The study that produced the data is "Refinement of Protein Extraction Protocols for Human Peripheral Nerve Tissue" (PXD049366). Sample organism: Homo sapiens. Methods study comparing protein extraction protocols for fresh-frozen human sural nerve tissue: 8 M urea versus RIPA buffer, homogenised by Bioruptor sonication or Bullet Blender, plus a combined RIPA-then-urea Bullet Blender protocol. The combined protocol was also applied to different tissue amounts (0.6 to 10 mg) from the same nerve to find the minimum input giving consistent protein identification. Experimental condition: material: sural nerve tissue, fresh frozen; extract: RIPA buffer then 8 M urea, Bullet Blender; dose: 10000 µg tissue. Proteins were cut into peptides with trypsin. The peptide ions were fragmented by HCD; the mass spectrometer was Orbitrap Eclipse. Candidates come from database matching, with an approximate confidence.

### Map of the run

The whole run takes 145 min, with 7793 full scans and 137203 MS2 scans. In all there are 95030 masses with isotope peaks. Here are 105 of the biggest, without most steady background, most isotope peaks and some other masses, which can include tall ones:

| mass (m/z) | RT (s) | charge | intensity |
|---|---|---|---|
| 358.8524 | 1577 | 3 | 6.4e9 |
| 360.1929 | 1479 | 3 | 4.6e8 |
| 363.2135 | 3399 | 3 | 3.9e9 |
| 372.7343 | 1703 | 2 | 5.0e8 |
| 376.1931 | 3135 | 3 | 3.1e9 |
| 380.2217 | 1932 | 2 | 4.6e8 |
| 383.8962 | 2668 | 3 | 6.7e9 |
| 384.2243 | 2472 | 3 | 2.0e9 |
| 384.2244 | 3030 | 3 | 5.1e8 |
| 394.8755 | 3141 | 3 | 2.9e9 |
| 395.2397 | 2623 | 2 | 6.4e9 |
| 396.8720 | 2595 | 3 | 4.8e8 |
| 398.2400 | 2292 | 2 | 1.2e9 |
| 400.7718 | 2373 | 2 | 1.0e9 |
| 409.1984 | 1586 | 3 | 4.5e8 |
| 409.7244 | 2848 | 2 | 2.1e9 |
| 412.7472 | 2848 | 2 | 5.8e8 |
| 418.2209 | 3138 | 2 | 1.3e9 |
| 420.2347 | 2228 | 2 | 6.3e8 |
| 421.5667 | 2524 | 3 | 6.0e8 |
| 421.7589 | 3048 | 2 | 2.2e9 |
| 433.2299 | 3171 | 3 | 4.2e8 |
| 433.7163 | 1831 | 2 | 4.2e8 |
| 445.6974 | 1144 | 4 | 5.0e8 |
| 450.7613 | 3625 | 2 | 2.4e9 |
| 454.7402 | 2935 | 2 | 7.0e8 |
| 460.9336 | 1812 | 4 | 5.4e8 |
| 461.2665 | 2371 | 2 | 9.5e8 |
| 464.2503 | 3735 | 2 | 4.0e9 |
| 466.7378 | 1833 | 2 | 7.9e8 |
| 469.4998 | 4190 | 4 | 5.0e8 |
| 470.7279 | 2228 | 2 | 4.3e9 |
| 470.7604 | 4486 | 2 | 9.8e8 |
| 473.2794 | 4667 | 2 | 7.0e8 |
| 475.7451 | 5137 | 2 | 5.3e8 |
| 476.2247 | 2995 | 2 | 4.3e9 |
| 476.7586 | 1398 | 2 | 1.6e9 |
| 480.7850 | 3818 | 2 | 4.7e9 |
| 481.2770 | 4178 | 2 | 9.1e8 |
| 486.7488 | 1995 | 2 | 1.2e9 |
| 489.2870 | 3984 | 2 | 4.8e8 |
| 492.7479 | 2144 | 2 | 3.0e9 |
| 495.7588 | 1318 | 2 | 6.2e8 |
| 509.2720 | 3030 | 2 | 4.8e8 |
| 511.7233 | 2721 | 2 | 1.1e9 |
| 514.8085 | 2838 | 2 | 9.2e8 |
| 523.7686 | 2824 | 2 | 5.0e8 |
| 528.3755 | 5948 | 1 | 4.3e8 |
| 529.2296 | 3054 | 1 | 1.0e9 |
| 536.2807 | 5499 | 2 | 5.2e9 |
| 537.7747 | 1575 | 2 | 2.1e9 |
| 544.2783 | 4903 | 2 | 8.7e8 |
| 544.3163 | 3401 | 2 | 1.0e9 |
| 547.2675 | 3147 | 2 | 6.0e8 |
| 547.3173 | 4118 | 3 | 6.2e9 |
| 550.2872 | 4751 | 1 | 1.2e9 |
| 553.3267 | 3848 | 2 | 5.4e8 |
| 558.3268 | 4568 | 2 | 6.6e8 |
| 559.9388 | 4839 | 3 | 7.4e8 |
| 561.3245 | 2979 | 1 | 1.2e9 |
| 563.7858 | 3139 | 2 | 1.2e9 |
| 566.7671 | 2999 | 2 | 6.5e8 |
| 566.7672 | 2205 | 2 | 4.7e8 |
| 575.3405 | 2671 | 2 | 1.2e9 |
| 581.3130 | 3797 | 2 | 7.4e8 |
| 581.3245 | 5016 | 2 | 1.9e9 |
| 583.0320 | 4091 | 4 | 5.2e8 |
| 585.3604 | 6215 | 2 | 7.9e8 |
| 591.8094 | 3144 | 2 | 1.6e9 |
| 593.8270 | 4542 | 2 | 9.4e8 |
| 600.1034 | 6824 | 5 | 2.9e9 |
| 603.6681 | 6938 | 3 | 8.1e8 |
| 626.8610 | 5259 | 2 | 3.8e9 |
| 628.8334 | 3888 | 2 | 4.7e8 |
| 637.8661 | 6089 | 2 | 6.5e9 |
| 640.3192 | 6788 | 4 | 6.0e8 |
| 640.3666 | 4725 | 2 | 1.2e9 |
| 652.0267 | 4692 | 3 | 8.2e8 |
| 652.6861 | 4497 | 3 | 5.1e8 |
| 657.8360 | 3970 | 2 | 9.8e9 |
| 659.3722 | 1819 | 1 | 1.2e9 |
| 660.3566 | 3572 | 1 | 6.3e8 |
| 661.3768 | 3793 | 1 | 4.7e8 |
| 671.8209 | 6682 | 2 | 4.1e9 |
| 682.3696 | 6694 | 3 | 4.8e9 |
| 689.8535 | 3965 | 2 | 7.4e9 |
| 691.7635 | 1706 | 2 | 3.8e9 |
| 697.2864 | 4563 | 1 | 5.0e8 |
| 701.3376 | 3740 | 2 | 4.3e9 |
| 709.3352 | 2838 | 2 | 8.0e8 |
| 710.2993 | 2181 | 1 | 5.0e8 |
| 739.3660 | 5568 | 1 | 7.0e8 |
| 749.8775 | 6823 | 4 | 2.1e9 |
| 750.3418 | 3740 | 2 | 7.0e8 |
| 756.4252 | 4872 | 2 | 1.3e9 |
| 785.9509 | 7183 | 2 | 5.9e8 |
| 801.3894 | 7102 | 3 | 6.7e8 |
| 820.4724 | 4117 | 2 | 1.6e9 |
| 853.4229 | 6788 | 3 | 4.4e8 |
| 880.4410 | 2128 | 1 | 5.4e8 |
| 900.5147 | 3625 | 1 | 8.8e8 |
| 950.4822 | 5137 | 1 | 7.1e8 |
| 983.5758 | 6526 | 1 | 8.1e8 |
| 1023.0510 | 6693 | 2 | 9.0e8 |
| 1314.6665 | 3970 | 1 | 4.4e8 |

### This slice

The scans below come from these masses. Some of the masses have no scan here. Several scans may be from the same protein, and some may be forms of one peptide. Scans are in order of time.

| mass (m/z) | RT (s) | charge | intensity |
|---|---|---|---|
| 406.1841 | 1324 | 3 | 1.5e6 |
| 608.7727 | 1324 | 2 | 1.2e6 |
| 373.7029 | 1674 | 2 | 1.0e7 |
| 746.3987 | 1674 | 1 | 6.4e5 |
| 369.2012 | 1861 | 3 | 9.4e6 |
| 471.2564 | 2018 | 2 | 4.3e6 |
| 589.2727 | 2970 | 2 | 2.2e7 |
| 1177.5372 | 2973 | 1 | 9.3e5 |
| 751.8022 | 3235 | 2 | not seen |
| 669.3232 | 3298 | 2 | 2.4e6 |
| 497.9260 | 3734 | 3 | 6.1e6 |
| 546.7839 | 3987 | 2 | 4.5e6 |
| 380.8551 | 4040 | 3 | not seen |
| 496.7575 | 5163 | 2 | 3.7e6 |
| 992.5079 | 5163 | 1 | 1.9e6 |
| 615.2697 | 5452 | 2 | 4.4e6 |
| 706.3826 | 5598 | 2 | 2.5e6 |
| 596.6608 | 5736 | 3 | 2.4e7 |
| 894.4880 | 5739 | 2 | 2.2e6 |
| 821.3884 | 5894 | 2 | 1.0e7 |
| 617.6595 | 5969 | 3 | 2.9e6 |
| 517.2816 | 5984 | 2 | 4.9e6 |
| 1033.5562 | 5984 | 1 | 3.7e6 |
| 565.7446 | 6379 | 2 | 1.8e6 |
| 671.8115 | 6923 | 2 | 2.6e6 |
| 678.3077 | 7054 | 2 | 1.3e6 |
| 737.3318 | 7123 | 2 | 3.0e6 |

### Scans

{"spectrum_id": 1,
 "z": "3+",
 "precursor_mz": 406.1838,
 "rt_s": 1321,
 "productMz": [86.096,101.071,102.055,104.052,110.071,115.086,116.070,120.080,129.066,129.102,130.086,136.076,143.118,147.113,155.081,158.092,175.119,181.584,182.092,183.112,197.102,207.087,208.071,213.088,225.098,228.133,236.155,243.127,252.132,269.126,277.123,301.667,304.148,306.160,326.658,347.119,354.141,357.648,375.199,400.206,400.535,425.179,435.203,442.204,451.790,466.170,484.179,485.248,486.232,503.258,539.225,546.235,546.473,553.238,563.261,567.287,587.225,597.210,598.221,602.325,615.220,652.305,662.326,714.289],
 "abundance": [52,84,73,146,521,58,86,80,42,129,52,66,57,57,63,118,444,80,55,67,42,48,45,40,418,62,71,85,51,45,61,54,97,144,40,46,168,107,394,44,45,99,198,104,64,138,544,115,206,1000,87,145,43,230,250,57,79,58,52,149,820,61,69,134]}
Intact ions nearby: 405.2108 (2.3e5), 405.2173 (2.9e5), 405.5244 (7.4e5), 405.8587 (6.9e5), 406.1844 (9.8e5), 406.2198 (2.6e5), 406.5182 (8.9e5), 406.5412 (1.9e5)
Peak annotations:
mz,ion
503.258,y4
615.220,b6
484.179,b5
110.071,immonium H
175.119,y1
225.098,b2
375.199,y3
486.232,y4-NH3
602.325,y5
104.052,immonium M
466.170,b5-H2O
714.289,b7
158.092,y1-NH3
485.248,y4-H2O
357.648,b7^2+
243.127,y4-H2O^2+
101.071,immonium Q
587.225,a6
102.055,immonium E
228.133,int VQ
597.210,b6-H2O
301.667,y5^2+
252.132,y4^2+
207.087,b2-H2O
347.119,int SGSD
197.102,a2
Possible sequences:
* HSGSDMVQAER, probability 99%

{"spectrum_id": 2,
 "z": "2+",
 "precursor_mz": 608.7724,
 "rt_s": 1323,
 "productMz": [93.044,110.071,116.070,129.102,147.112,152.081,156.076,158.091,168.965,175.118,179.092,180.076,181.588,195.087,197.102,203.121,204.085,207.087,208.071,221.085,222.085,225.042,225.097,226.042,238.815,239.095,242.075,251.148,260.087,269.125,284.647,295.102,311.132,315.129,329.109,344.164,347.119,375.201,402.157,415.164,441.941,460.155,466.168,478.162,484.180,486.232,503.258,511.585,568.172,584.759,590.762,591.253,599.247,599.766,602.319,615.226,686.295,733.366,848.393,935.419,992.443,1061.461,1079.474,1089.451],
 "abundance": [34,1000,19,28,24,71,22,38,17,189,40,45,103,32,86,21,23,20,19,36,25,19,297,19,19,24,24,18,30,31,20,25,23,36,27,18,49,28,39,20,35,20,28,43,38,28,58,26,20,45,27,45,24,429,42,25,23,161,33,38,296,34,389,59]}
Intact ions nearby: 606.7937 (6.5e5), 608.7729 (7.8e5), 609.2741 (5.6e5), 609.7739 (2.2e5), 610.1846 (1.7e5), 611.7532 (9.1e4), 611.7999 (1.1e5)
The same neutral mass as scan 1, in a different charge state and at about the same time. The peaks in common include scan 1's b2, b5, b6, y1, y3, y4 and y5.
Peak annotations:
mz,ion
110.071,immonium H
599.766,p-H2O^2+
1079.474,y10
225.097,b2
992.443,y9
175.118,y1
733.366,y6
197.102,a2
503.258,y4
347.119,int SGSD
602.319,y5
158.091,y1-NH3
484.180,b5
935.419,y8
1061.461,y10-H2O
848.393,y7
260.087,int GSD
466.168,b5-H2O
375.201,y3
486.232,y4-NH3
615.226,b6
242.075,int GSD-H2O
207.087,b2-H2O
Possible sequences:
* HSGSDMVQAER, probability 99%

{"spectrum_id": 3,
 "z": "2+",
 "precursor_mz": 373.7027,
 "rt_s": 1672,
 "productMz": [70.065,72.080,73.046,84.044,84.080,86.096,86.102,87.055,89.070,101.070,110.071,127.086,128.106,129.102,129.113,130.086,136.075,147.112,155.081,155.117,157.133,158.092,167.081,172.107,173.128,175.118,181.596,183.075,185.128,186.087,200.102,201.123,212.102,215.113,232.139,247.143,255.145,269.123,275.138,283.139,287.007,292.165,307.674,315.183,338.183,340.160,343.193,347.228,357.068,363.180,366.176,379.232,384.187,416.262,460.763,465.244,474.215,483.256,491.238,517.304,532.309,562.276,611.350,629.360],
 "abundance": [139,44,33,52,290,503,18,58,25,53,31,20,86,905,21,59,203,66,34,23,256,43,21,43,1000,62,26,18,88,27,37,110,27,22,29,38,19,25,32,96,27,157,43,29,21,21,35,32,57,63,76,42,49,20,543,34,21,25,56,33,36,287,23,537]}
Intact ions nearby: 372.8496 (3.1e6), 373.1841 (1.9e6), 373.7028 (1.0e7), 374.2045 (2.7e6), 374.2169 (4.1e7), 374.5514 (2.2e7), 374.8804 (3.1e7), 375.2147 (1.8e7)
Peak annotations:
mz,ion
86.096,immonium L/I
562.276,y5
157.133,a2
185.128,b2
363.180,y3
175.118,y1
491.238,y4
101.070,immonium Q
84.044,immonium Q-NH3
158.092,y1-NH3
232.139,y2
215.113,y2-NH3
338.183,y6^2+
129.113,immonium R
474.215,y4-NH3
Possible sequences:
* ALAQMGR, probability 90%

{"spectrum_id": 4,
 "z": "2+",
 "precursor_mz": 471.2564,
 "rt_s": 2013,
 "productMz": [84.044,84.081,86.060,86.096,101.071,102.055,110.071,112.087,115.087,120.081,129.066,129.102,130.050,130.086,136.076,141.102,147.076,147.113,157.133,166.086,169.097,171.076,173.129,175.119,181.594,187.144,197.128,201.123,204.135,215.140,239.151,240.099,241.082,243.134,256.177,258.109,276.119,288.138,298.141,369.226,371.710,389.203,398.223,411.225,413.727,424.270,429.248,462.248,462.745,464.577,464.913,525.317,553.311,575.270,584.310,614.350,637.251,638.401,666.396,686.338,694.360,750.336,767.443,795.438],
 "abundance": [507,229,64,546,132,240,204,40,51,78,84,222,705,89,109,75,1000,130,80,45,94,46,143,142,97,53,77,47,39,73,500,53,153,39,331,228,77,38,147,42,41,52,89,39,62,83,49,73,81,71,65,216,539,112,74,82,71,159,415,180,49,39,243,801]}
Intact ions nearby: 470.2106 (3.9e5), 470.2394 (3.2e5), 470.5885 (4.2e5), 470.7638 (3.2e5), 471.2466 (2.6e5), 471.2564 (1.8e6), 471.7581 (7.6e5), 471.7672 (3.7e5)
Peak annotations:
mz,ion
147.076,y1
795.438,b7
130.050,y1-NH3
86.096,immonium L/I
553.311,b5
84.044,immonium E-H2O
239.151,b2-NH3
666.396,b6
256.177,b2
767.443,a7
102.055,immonium E
258.109,y2-H2O
525.317,a5
686.338,y6
638.401,a6
298.141,int PAE
101.071,immonium Q
169.097,int PA
398.223,b7^2+
129.066,y1-H2O
424.270,b4
462.745,p-NH3^2+
276.119,y2
141.102,int PA-CO
215.140,int EL-CO
462.248,p-H2O^2+
389.203,y3
112.087,immonium R-NH3
243.134,int EL
411.225,int PAEL
Possible sequences:
* VRPAELEQ, probability 98%

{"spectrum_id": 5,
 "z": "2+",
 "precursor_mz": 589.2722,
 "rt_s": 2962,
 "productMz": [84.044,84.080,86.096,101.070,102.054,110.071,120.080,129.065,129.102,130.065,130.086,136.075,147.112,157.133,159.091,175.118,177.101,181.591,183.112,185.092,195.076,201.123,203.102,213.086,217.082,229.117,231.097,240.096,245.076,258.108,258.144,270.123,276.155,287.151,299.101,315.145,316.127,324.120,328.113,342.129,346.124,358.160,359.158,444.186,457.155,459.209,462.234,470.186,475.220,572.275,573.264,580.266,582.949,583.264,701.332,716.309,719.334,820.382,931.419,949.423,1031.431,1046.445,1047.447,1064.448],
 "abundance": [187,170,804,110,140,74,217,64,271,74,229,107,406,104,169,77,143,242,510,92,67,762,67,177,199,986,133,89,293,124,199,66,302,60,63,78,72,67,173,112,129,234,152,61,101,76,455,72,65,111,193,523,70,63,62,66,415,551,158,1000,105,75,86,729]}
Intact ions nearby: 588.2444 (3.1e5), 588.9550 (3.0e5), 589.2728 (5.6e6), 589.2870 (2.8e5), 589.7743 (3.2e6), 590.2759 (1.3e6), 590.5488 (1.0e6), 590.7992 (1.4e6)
Peak annotations:
mz,ion
949.423,y7
229.117,b2
86.096,immonium L/I
201.123,a2
1064.448,y8
820.382,y6
580.266,p-H2O^2+
462.234,y3
719.334,y5
147.112,y1
276.155,y2
245.076,int DE
129.102,y1-H2O
358.160,b3
130.086,y1-NH3
217.082,int DE-CO
258.144,y2-H2O
573.264,y4-NH3
84.044,immonium E-H2O
213.086,int ET-H2O
328.113,int DET-H2O
84.080,immonium K-NH3
159.091,immonium W
931.419,y7-H2O
359.158,int TEQ
102.054,immonium E
231.097,int ET
346.124,int DET
258.108,int EQ
572.275,y4-H2O
101.070,immonium Q
1031.431,b8
240.096,int EQ-H2O
1047.447,y8-H2O M+1
315.145,int QW
459.209,b4
1046.445,y8-H2O
316.127,int WE
203.102,int ET-CO
716.309,b6
475.220,y7^2+
444.186,int EQW
287.151,int QW-CO
Possible sequences:
* LDETEQWEK, probability 99%

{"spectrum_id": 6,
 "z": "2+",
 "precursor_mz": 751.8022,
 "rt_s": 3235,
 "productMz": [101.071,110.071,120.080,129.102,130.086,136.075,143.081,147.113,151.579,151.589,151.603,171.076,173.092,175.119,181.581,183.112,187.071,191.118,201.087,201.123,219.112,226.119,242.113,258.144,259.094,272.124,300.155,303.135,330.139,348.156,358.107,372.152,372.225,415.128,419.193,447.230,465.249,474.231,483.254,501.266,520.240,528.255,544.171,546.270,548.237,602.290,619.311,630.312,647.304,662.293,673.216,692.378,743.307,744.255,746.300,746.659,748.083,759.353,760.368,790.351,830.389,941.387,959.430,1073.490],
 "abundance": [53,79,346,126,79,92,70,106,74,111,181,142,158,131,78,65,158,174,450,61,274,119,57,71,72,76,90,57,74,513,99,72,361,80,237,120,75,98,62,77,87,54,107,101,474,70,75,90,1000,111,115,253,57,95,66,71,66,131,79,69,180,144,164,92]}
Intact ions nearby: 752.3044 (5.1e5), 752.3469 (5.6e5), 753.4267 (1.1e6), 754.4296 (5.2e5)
Peak annotations:
mz,ion
372.225,y3
830.389,y7
959.430,y8
759.353,y6
129.102,y1-H2O
673.216,b6
544.171,b5
147.113,y1
358.107,b3
744.255,b7
630.312,y5
415.128,b4
130.086,y1-NH3
501.266,y4
258.144,y2-NH3
483.254,y4-H2O
101.071,immonium Q
Possible sequences:
* (pyro)-QDMGEEAEEEPQK, probability 99%

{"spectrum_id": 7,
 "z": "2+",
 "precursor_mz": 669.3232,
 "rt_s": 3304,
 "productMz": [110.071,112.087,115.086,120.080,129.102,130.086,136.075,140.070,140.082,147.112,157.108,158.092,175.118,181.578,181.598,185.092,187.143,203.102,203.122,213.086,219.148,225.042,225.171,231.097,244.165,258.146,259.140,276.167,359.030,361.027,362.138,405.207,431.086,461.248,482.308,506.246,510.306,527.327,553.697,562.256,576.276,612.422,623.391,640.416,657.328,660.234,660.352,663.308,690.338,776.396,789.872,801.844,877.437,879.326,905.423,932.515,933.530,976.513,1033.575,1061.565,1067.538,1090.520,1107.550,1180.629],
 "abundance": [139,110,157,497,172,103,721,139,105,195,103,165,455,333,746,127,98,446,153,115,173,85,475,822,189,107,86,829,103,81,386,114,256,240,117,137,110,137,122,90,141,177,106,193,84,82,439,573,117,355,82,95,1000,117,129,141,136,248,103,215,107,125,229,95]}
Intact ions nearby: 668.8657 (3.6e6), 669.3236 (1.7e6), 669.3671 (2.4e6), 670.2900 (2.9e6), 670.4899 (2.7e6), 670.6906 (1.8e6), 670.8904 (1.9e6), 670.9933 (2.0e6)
Peak annotations:
mz,ion
877.437,y8
231.097,b2
663.308,y6
175.118,y1
203.102,a2
362.138,b3
776.396,y7
976.513,y9
461.248,y4
1107.550,y10
158.092,y1-NH3
576.276,y5
1090.520,y10-NH3
213.086,b2-H2O
112.087,immonium R-NH3
157.108,y1-H2O
562.256,b5
657.328,b6-H2O
Possible sequences:
* TEMVTISDASQR, probability 99%

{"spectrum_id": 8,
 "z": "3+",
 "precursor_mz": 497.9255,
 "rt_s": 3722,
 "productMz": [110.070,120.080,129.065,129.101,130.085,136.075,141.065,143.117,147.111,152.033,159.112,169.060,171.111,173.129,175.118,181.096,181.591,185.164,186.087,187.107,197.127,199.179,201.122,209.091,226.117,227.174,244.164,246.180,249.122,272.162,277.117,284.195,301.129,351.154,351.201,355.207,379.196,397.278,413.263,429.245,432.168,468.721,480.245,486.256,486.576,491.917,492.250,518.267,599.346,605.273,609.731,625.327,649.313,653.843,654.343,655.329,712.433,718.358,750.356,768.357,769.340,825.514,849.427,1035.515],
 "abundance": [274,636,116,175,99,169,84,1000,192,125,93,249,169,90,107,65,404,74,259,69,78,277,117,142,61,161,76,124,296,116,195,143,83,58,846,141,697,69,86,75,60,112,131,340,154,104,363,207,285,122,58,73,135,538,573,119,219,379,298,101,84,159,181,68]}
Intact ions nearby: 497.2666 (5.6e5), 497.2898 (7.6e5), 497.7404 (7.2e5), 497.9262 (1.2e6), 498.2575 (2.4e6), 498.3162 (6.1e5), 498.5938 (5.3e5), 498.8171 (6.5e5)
Peak annotations:
mz,ion
654.343,y12^2+ M+1
653.843,y12^2+
492.250,p-NH3^3+
750.356,y6
110.070,immonium H
186.087,b2
169.060,b2-NH3
518.267,y4
147.111,y1
849.427,y7
129.101,y1-H2O
136.075,immonium Y
355.207,y3
649.313,y5
201.122,y2-NH3
491.917,p-H2O^3+
130.085,y1-NH3
625.327,y11^2+
1035.515,y9
432.168,int MYH
Possible sequences:
* GQGTLSVVTMYHAK, probability 99%

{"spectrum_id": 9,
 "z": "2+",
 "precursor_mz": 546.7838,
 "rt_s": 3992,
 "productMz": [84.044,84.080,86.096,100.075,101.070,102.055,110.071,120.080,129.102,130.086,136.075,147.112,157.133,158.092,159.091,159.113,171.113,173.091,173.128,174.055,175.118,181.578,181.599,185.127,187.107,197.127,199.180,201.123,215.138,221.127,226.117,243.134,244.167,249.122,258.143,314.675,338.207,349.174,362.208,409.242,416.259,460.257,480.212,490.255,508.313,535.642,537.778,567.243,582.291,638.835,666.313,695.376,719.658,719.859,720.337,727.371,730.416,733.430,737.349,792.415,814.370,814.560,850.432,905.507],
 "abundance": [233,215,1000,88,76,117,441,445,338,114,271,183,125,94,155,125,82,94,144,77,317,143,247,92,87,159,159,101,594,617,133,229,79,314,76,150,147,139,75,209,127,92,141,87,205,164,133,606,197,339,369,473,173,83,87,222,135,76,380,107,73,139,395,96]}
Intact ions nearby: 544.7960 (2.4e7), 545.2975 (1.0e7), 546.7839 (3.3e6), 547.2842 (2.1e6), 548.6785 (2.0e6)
Peak annotations:
mz,ion
86.096,immonium L/I
567.243,y5
215.138,a2
850.432,y8
737.349,y7
666.313,y6
129.102,y1-H2O
84.044,immonium E-H2O
243.134,b2
84.080,immonium K-NH3
409.242,b4-H2O
508.313,b5-H2O
147.112,y1
338.207,b3-H2O
480.212,y4
349.174,y3
537.778,p-H2O^2+
102.055,a1
130.086,y1-NH3
258.143,int AVS
Possible sequences:
* EILAVSMSDK, probability 99%

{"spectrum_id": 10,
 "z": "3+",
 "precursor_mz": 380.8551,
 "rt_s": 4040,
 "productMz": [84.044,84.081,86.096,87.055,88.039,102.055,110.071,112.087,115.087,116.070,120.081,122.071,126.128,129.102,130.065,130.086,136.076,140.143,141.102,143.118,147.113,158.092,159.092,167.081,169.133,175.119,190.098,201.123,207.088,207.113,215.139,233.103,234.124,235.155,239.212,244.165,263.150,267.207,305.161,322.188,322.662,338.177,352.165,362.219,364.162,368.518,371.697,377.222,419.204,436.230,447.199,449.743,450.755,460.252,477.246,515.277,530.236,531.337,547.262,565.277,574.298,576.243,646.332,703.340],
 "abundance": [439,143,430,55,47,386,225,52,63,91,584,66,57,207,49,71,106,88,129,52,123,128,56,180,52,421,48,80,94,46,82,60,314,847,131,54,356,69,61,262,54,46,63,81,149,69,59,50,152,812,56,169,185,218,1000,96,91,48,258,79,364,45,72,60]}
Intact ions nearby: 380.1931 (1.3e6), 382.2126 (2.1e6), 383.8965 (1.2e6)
Peak annotations:
mz,ion
436.230,y3
120.081,immonium F
84.044,immonium E-H2O
86.096,immonium L/I
175.119,y1
102.055,immonium E
574.298,b5
322.188,y2
547.262,y4-H2O
419.204,y3-NH3
158.092,y1-NH3
565.277,y4
305.161,y2-NH3
703.340,b6
87.055,immonium N
112.087,immonium R-NH3
Possible sequences:
* TEVLMENFR via the M+2 peak, probability 85%

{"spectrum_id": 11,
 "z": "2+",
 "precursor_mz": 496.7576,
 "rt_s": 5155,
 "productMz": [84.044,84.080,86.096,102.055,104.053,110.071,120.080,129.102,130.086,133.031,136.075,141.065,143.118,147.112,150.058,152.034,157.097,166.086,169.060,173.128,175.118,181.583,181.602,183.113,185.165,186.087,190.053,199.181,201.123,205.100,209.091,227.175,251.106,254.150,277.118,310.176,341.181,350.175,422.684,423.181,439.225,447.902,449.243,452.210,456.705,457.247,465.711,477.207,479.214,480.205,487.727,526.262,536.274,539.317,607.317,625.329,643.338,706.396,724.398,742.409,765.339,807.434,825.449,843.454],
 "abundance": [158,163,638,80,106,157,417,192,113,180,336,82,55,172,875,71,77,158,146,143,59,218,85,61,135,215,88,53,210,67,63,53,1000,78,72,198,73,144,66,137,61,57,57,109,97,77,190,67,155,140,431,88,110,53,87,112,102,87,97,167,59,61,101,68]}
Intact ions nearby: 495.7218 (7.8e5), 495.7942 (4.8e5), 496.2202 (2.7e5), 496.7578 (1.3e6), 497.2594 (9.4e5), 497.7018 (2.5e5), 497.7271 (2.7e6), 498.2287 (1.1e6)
Relative to scan 8, the neutral mass is about 499.25 Da lighter. The peaks in common include that scan's b2. Shifted by that mass: scan 8's y5 to 150.058 (y1 here), y6 to 251.106 (y2 here), y7 to 350.175 (y3 here), y9 to 536.274 (y5 here).
Peak annotations:
mz,ion
251.106,y2
150.058,y1
86.096,immonium L/I
186.087,b2
201.123,int LS
742.409,b8
84.044,immonium Q-NH3
169.060,b2-NH3
350.175,y3
173.128,int LS-CO
625.329,b7-H2O
536.274,y5
104.053,immonium M
643.338,b7
825.449,b9-H2O
724.398,b8-H2O
526.262,b6-H2O
843.454,b9
439.225,b5-H2O
183.113,int LS-H2O
807.434,y8
449.243,y4
Possible sequences:
* GQGTLSVVTM, probability 99%

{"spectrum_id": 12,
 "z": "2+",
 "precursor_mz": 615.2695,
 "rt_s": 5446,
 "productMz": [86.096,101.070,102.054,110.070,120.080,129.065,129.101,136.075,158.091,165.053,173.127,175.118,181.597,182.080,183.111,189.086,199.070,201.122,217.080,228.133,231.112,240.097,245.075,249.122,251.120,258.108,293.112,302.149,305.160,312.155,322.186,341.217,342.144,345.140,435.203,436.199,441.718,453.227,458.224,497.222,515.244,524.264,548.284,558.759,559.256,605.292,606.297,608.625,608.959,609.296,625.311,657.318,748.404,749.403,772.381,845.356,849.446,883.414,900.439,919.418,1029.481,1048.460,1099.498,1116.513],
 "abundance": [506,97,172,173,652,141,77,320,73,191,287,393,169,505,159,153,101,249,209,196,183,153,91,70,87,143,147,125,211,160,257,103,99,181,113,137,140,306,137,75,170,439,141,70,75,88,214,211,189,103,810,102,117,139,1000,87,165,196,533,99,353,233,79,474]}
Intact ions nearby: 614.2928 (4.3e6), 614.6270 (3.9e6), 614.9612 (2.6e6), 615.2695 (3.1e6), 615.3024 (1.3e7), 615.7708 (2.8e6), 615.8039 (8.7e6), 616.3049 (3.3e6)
Peak annotations:
mz,ion
120.080,immonium F
86.096,immonium L/I
182.080,y1
136.075,immonium Y
1048.460,b9
228.133,b2
102.054,immonium E
293.112,y2-H2O
341.217,b3
657.318,b6
919.418,b8
101.070,immonium Q
Possible sequences:
* VQLSNDFDEY, probability 75%

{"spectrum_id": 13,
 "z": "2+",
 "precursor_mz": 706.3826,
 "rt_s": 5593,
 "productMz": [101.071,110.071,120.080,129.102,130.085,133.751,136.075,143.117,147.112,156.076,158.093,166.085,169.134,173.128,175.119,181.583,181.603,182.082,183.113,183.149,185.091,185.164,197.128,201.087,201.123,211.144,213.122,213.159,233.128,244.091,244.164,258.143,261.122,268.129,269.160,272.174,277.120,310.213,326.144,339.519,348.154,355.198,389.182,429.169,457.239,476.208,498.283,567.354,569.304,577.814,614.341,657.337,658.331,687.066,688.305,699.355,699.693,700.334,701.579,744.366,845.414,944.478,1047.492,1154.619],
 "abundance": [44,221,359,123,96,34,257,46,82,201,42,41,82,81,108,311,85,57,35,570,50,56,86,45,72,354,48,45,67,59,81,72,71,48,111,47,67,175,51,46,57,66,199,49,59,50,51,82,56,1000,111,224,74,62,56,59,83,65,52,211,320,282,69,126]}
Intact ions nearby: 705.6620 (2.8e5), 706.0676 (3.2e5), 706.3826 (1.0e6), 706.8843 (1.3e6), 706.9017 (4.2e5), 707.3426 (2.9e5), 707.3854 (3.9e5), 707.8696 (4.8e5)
Peak annotations:
mz,ion
577.814,y10^2+
183.149,int IP-CO
211.144,int IP
845.414,y7
944.478,y8
136.075,immonium Y
657.337,y5
110.071,immonium H
744.366,y6
156.076,y1
389.182,int PYQ
310.213,int PIV
1154.619,y10
269.160,y2
567.354,b6
173.128,int VT-CO
201.123,int VT
258.143,b3
261.122,int PY
233.128,int PY-CO
355.198,b4
348.154,int SPY
569.304,y10-NH3^2+
185.164,int IV-CO
185.091,int SP
213.159,int IV
101.071,immonium Q
183.113,int VT-H2O
Possible sequences:
* SGIPIVTSPYQIH, probability 99%

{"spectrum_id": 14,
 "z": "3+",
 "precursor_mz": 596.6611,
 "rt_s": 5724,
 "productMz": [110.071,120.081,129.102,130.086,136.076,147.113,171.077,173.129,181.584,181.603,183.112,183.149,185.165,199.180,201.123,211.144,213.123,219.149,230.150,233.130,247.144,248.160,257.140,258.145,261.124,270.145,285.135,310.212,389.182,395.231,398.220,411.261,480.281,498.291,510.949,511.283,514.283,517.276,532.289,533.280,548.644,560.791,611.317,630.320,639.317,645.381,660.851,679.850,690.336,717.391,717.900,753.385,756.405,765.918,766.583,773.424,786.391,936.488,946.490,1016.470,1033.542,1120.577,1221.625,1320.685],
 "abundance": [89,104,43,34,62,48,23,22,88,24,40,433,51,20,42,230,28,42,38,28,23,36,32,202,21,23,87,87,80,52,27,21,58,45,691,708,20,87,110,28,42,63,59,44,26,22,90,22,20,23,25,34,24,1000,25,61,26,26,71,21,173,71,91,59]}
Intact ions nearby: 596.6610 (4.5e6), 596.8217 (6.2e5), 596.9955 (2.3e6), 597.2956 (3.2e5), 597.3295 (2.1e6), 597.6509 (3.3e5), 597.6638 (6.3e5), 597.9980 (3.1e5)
Relative to scan 13, the neutral mass is about 376.21 Da heavier. Recurring here: that scan's b3. Moved by the same mass: that scan's y1 to 532.289 (y4 here), y5 to 1033.542 (y8 here), y6 to 1120.577 (y9 here), y7 to 1221.625 (y10 here), y8 to 1320.685 (y11 here).
Peak annotations:
mz,ion
765.918,y13^2+
511.283,y13^3+ M+1
510.949,y13^3+
183.149,int IP-CO
211.144,int IP
258.145,b3
1033.542,y8
532.289,y4
120.081,immonium F
1221.625,y10
660.851,y11^2+
110.071,immonium H
517.276,y8^2+
310.212,int PIV
285.135,int HF
389.182,int PYQ
1120.577,y9
560.791,y9^2+
136.076,immonium Y
773.424,y6
1320.685,y11
611.317,y10^2+
395.231,y3
147.113,y1
498.291,int PIVTS
129.102,y1-H2O
201.123,int VT
548.644,y14^3+
183.112,int VT-H2O
230.150,a3
248.160,y2
130.086,y1-NH3
257.140,int HF-CO
233.130,int PY-CO
398.220,int IHF
786.391,int PYQIHF
936.488,y7
756.405,y6-NH3
717.391,y12^2+
173.129,int VT-CO
261.124,int PY
411.261,int PIVT
Possible sequences:
* SGIPIVTSPYQIHFTK, probability 99%

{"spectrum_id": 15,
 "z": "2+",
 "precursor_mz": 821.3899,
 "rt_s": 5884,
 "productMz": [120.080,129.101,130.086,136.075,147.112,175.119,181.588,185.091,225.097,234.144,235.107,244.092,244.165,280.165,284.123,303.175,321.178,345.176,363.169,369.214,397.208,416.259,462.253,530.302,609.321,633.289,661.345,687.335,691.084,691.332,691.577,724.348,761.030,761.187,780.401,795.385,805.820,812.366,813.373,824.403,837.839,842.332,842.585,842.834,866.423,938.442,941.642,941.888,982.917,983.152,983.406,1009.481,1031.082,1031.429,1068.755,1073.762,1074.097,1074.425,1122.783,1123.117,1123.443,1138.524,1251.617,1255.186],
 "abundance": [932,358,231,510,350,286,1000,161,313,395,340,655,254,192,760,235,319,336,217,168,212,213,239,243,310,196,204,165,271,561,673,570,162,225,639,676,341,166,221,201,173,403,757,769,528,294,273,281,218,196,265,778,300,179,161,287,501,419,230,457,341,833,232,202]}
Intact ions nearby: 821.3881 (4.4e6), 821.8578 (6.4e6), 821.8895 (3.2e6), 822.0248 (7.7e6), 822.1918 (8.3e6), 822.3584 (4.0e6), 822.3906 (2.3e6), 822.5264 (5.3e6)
Peak annotations:
mz,ion
120.080,immonium F
1138.524,y9
1009.481,y8
244.092,b3
691.332,y11-NH3^2+
136.075,immonium Y
938.442,y7
175.119,y1
530.302,y4
303.175,y2
1251.617,y10
416.259,y3
661.345,y5
824.403,y6
633.289,b6
812.366,p-H2O^2+
Possible sequences:
* AGDFLEANYMNLQR, probability 99%

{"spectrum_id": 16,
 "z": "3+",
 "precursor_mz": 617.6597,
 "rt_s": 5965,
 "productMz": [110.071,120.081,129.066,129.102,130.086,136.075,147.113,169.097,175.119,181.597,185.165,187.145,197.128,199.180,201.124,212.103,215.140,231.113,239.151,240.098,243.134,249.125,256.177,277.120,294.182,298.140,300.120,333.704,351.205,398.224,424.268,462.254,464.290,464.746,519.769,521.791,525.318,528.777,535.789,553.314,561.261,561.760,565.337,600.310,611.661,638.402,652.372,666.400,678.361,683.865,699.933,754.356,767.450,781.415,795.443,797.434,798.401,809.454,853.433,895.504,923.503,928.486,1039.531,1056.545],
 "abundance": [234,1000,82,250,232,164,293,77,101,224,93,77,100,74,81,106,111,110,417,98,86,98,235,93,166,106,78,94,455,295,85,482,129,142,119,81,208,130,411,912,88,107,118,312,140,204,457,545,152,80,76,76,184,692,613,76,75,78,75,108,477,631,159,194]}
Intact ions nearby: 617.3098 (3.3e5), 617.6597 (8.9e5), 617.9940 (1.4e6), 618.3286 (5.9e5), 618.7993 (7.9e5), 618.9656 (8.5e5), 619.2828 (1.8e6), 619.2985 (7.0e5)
Against scan 4, this peptide measures about 909.46 Da heavier. Shared peaks include scan 4's b2, b4, b5, b6, b7 and b7^2+. Moved by the same mass: that scan's y1 to 1056.545 (y9 here).
Peak annotations:
mz,ion
120.081,b2-NH3^2+
553.314,b5
781.415,y7
928.486,y8
795.443,b7
666.400,b6
462.254,b8^2+
923.503,b8
652.372,y6
351.205,y3
239.151,b2-NH3
535.789,b9^2+
600.310,b10^2+
398.224,b7^2+
147.113,y1
129.102,y1-H2O
256.177,b2
130.086,y1-NH3
525.318,a5
638.402,a6
1056.545,y9
767.450,a7
294.182,y2
464.746,y8^2+
611.661,p-H2O^3+
528.777,y9^2+
464.290,y4
519.769,y9-H2O^2+
565.337,y5
215.140,int TI
895.504,a8
298.140,int PAE
197.128,int TI-H2O
249.125,int FE-CO
333.704,b6^2+
277.120,int FE
243.134,int EL
424.268,b4
169.097,int PA
187.145,int TI-CO
798.401,y14^2+
Possible sequences:
* VRPAELEQFESTIGFK, probability 99%

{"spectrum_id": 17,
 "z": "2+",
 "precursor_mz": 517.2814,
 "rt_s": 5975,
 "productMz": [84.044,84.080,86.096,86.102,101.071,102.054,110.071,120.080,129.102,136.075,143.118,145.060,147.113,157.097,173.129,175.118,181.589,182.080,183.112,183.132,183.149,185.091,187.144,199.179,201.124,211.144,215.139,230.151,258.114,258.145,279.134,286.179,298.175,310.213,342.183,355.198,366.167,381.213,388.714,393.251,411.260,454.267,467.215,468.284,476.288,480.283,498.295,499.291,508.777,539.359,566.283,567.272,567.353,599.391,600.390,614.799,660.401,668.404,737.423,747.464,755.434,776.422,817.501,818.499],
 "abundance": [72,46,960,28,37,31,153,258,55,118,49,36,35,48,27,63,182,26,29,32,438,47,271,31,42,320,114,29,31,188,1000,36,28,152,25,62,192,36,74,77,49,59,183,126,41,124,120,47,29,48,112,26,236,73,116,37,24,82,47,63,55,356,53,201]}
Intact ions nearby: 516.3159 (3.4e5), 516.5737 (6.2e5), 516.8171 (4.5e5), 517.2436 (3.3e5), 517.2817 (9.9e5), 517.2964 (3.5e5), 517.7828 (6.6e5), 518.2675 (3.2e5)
Relative to scan 13, the neutral mass is about 378.20 Da lighter. The peaks in common include that scan's b3, b4 and b6. Moved by the same mass: scan 13's y5 to 279.134 (y2 here), y6 to 366.167 (y3 here), y7 to 467.215 (y4 here), y8 to 566.283 (y5 here), y10 to 776.422 (y7 here).
Peak annotations:
mz,ion
279.134,y2
86.096,immonium L/I
183.149,int IP-CO
776.422,y7
211.144,int IP
567.353,b6
366.167,y3
258.145,b3
467.215,y4
310.213,int PIV
468.284,b5
498.295,int PIVTS
136.075,immonium Y
566.283,y5
668.404,b7
355.198,b4
755.434,b8
411.260,int PIVT
157.097,int SP-CO
539.359,a6
737.423,b8-H2O
185.091,int SP
201.124,int VT
145.060,b2
230.151,a3
183.112,int VT-H2O
508.777,p-NH3^2+
173.129,int VT-CO
182.080,y1
Possible sequences:
* SGIPIVTSPY, probability 99%

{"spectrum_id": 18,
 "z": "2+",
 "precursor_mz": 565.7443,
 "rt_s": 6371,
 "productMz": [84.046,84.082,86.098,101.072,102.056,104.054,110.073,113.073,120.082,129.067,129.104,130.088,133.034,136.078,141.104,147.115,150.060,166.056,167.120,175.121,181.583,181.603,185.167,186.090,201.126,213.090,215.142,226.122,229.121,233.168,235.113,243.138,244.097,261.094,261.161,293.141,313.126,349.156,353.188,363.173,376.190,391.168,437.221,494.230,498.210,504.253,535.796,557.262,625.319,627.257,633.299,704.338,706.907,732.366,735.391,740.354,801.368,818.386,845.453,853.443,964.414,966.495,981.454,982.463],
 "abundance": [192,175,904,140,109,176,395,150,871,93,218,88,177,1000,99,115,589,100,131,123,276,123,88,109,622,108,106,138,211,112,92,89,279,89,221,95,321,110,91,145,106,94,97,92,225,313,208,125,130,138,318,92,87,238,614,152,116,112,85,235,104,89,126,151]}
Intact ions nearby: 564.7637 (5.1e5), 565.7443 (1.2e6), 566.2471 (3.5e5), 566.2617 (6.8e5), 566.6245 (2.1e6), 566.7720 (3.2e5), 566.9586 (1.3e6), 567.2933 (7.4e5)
Peak annotations:
mz,ion
136.078,immonium Y
86.098,immonium L/I
120.082,immonium F
150.060,y1
313.126,y2
633.299,b6
504.253,b5
244.097,b3
498.210,y4
84.046,immonium E-H2O
104.054,immonium M
982.463,b9 M+1
363.173,a4
101.072,a2
627.257,y5
981.454,b9
818.386,b8
349.156,int ANY
186.090,int AN
102.056,immonium E
215.142,int LE-CO
376.190,int DFL
964.414,b9-NH3
391.168,b4
129.067,b2
704.338,b7
243.138,int LE
Possible sequences:
* AGDFLEANYM, probability 99%

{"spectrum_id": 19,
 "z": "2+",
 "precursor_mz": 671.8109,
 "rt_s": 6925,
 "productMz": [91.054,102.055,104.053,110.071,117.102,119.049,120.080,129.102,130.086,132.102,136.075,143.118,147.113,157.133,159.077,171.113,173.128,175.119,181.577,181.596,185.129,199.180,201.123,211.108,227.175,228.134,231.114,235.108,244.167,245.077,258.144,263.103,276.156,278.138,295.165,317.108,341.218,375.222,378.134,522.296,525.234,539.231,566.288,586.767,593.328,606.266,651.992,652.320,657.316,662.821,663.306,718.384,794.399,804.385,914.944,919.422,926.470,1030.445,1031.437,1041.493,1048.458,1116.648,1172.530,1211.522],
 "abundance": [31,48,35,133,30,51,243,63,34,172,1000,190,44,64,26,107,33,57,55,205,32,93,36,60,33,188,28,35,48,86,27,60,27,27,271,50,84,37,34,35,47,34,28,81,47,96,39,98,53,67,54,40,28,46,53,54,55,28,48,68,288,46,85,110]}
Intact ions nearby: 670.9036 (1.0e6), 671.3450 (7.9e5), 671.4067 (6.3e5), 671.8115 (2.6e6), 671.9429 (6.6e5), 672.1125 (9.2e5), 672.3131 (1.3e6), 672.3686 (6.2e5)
Peak annotations:
mz,ion
136.075,immonium Y
1048.458,b9
295.165,y2
120.080,immonium F
228.134,b2
132.102,y1
1211.522,b10
245.077,int DE
341.218,b3
263.103,int DF
211.108,b2-NH3
919.422,b8
657.316,b6
317.108,int SND
102.055,immonium E
1031.437,b9-NH3
804.385,b7
201.123,int LS
235.108,int DF-CO
539.231,y4
173.128,int LS-CO
1030.445,b9-H2O
Possible sequences:
* VQLSNDFDEYI, probability 99%

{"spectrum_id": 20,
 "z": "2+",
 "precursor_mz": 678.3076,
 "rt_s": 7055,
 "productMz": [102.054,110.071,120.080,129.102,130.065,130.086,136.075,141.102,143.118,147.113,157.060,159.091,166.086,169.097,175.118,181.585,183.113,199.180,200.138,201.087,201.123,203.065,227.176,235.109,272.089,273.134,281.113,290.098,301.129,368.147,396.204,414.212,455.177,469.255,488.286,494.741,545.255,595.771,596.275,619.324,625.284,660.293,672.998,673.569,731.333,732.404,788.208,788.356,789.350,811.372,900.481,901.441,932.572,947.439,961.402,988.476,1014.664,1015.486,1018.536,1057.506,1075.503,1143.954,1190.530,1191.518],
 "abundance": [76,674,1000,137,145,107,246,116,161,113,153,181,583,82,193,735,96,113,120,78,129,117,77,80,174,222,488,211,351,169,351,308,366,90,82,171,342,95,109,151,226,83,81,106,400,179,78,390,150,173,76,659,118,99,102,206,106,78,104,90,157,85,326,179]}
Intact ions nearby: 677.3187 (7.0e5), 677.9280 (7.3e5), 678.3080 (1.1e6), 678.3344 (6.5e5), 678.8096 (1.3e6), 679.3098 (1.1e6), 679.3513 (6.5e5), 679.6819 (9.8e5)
Peak annotations:
mz,ion
120.080,immonium F
110.071,immonium H
901.441,b7
166.086,y1
281.113,y2
731.333,b5
788.356,b6
455.177,y4
301.129,b2
396.204,b3-H2O
545.255,b4
1190.530,b10
414.212,b3
136.075,immonium Y
625.284,y6
273.134,a2
290.098,int SSD
988.476,b8
159.091,immonium W
272.089,int SSD-H2O
811.372,y7
494.741,b8^2+
368.147,y3
1075.503,b9
201.123,int LS
203.065,int SD
596.275,b10^2+ M+1
183.113,int LS-H2O
595.771,b10^2+
1057.506,b9-H2O
Possible sequences:
* HYLMWGLSSDF, probability 99%

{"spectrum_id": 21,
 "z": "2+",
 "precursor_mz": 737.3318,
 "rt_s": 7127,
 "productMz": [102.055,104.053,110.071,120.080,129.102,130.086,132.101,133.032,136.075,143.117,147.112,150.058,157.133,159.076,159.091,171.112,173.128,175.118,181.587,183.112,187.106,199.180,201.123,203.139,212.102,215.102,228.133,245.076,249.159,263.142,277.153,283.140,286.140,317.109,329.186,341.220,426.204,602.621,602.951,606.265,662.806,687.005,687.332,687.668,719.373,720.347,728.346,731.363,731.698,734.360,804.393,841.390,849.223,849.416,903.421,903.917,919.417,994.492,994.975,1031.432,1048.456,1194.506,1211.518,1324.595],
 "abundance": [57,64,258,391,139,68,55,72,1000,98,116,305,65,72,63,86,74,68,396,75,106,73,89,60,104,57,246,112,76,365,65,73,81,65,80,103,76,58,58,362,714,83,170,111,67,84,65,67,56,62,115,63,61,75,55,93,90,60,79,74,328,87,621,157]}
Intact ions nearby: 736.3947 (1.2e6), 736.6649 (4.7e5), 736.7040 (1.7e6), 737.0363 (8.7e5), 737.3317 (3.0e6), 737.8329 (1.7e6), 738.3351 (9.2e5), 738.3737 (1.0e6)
Compared with scan 19, the neutral mass is about 131.04 Da heavier. The peaks in common include that scan's b2, b3, b7, b8, b9 and b10. Moved by the same mass: that scan's y1 to 263.142 (y2 here), y2 to 426.204 (y3 here).
Peak annotations:
mz,ion
136.075,immonium Y
1211.518,b10
120.080,immonium F
263.142,y2
1048.456,b9
150.058,y1
228.133,b2
1324.595,b11
804.393,b7
245.076,int DE
341.220,b3
919.417,b8
201.123,int LS
1194.506,b10-NH3
249.159,int YI-CO
426.204,y3
183.112,int LS-H2O
173.128,int LS-CO
1031.432,b9-NH3
277.153,int YI
317.109,int SND
104.053,immonium M
102.055,immonium E
Possible sequences:
* VQLSNDFDEYIM, probability 99%

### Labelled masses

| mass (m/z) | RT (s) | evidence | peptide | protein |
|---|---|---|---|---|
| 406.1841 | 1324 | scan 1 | HSGSDMVQAER | C3 |
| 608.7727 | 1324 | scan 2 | HSGSDMVQAER | C3 |
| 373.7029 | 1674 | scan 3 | ALAQMGR | C3 |
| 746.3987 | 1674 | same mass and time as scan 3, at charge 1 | ALAQMGR | C3 |
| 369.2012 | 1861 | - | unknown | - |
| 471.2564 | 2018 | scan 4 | VRPAELEQ | EPB41L2 |
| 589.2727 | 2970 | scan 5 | LDETEQWEK | C3 |
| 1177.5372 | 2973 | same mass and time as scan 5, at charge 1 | LDETEQWEK | C3 |
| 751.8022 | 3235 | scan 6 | (pyro)-QDMGEEAEEEPQK | EPB41L2 |
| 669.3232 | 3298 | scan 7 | TEMVTISDASQR | EPB41L2 |
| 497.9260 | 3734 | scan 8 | GQGTLSVVTMYHAK | C3 |
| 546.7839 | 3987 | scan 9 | EILAVSMSDK | C3 |
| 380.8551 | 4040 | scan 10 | TEVLMENFR via the M+2 peak | RUVBL1 |
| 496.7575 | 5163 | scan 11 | GQGTLSVVTM | C3 |
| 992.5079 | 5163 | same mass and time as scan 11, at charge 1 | GQGTLSVVTM | C3 |
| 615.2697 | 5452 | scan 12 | VQLSNDFDEY (uncertain) | C3, if the peptide is right |
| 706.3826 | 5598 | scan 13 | SGIPIVTSPYQIH | C3 |
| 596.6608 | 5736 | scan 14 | SGIPIVTSPYQIHFTK | C3 |
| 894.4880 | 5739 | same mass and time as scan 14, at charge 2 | SGIPIVTSPYQIHFTK | C3 |
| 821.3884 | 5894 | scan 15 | AGDFLEANYMNLQR | C3 |
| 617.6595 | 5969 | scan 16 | VRPAELEQFESTIGFK | EPB41L2 |
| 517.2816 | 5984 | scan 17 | SGIPIVTSPY | C3 |
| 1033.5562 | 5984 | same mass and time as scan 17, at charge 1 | SGIPIVTSPY | C3 |
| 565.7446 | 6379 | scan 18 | AGDFLEANYM | C3 |
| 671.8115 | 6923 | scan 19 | VQLSNDFDEYI | C3 |
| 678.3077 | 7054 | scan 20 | HYLMWGLSSDF | C3 |
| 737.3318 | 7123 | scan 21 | VQLSNDFDEYIM | C3 |

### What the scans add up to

- Scans 1, 2, 3, 5, 8, 9, 11, 13, 14, 15, 17, 18, 19, 20 and 21: 14 peptides of Complement C3 (C3, P01024). These scans cover residues 333-359, 803-812, 1028-1036, 1172-1185, 1195-1201, 1338-1351, 1552-1563 and 1601-1611 of its 1663 residues. Scan 12 may belong here too.
- Scans 4, 6, 7 and 16: 4 peptides of Band 4.1-like protein 2 (EPB41L2, O43491). These scans cover residues 459-474, 836-848 and 875-886 of its 1005 residues.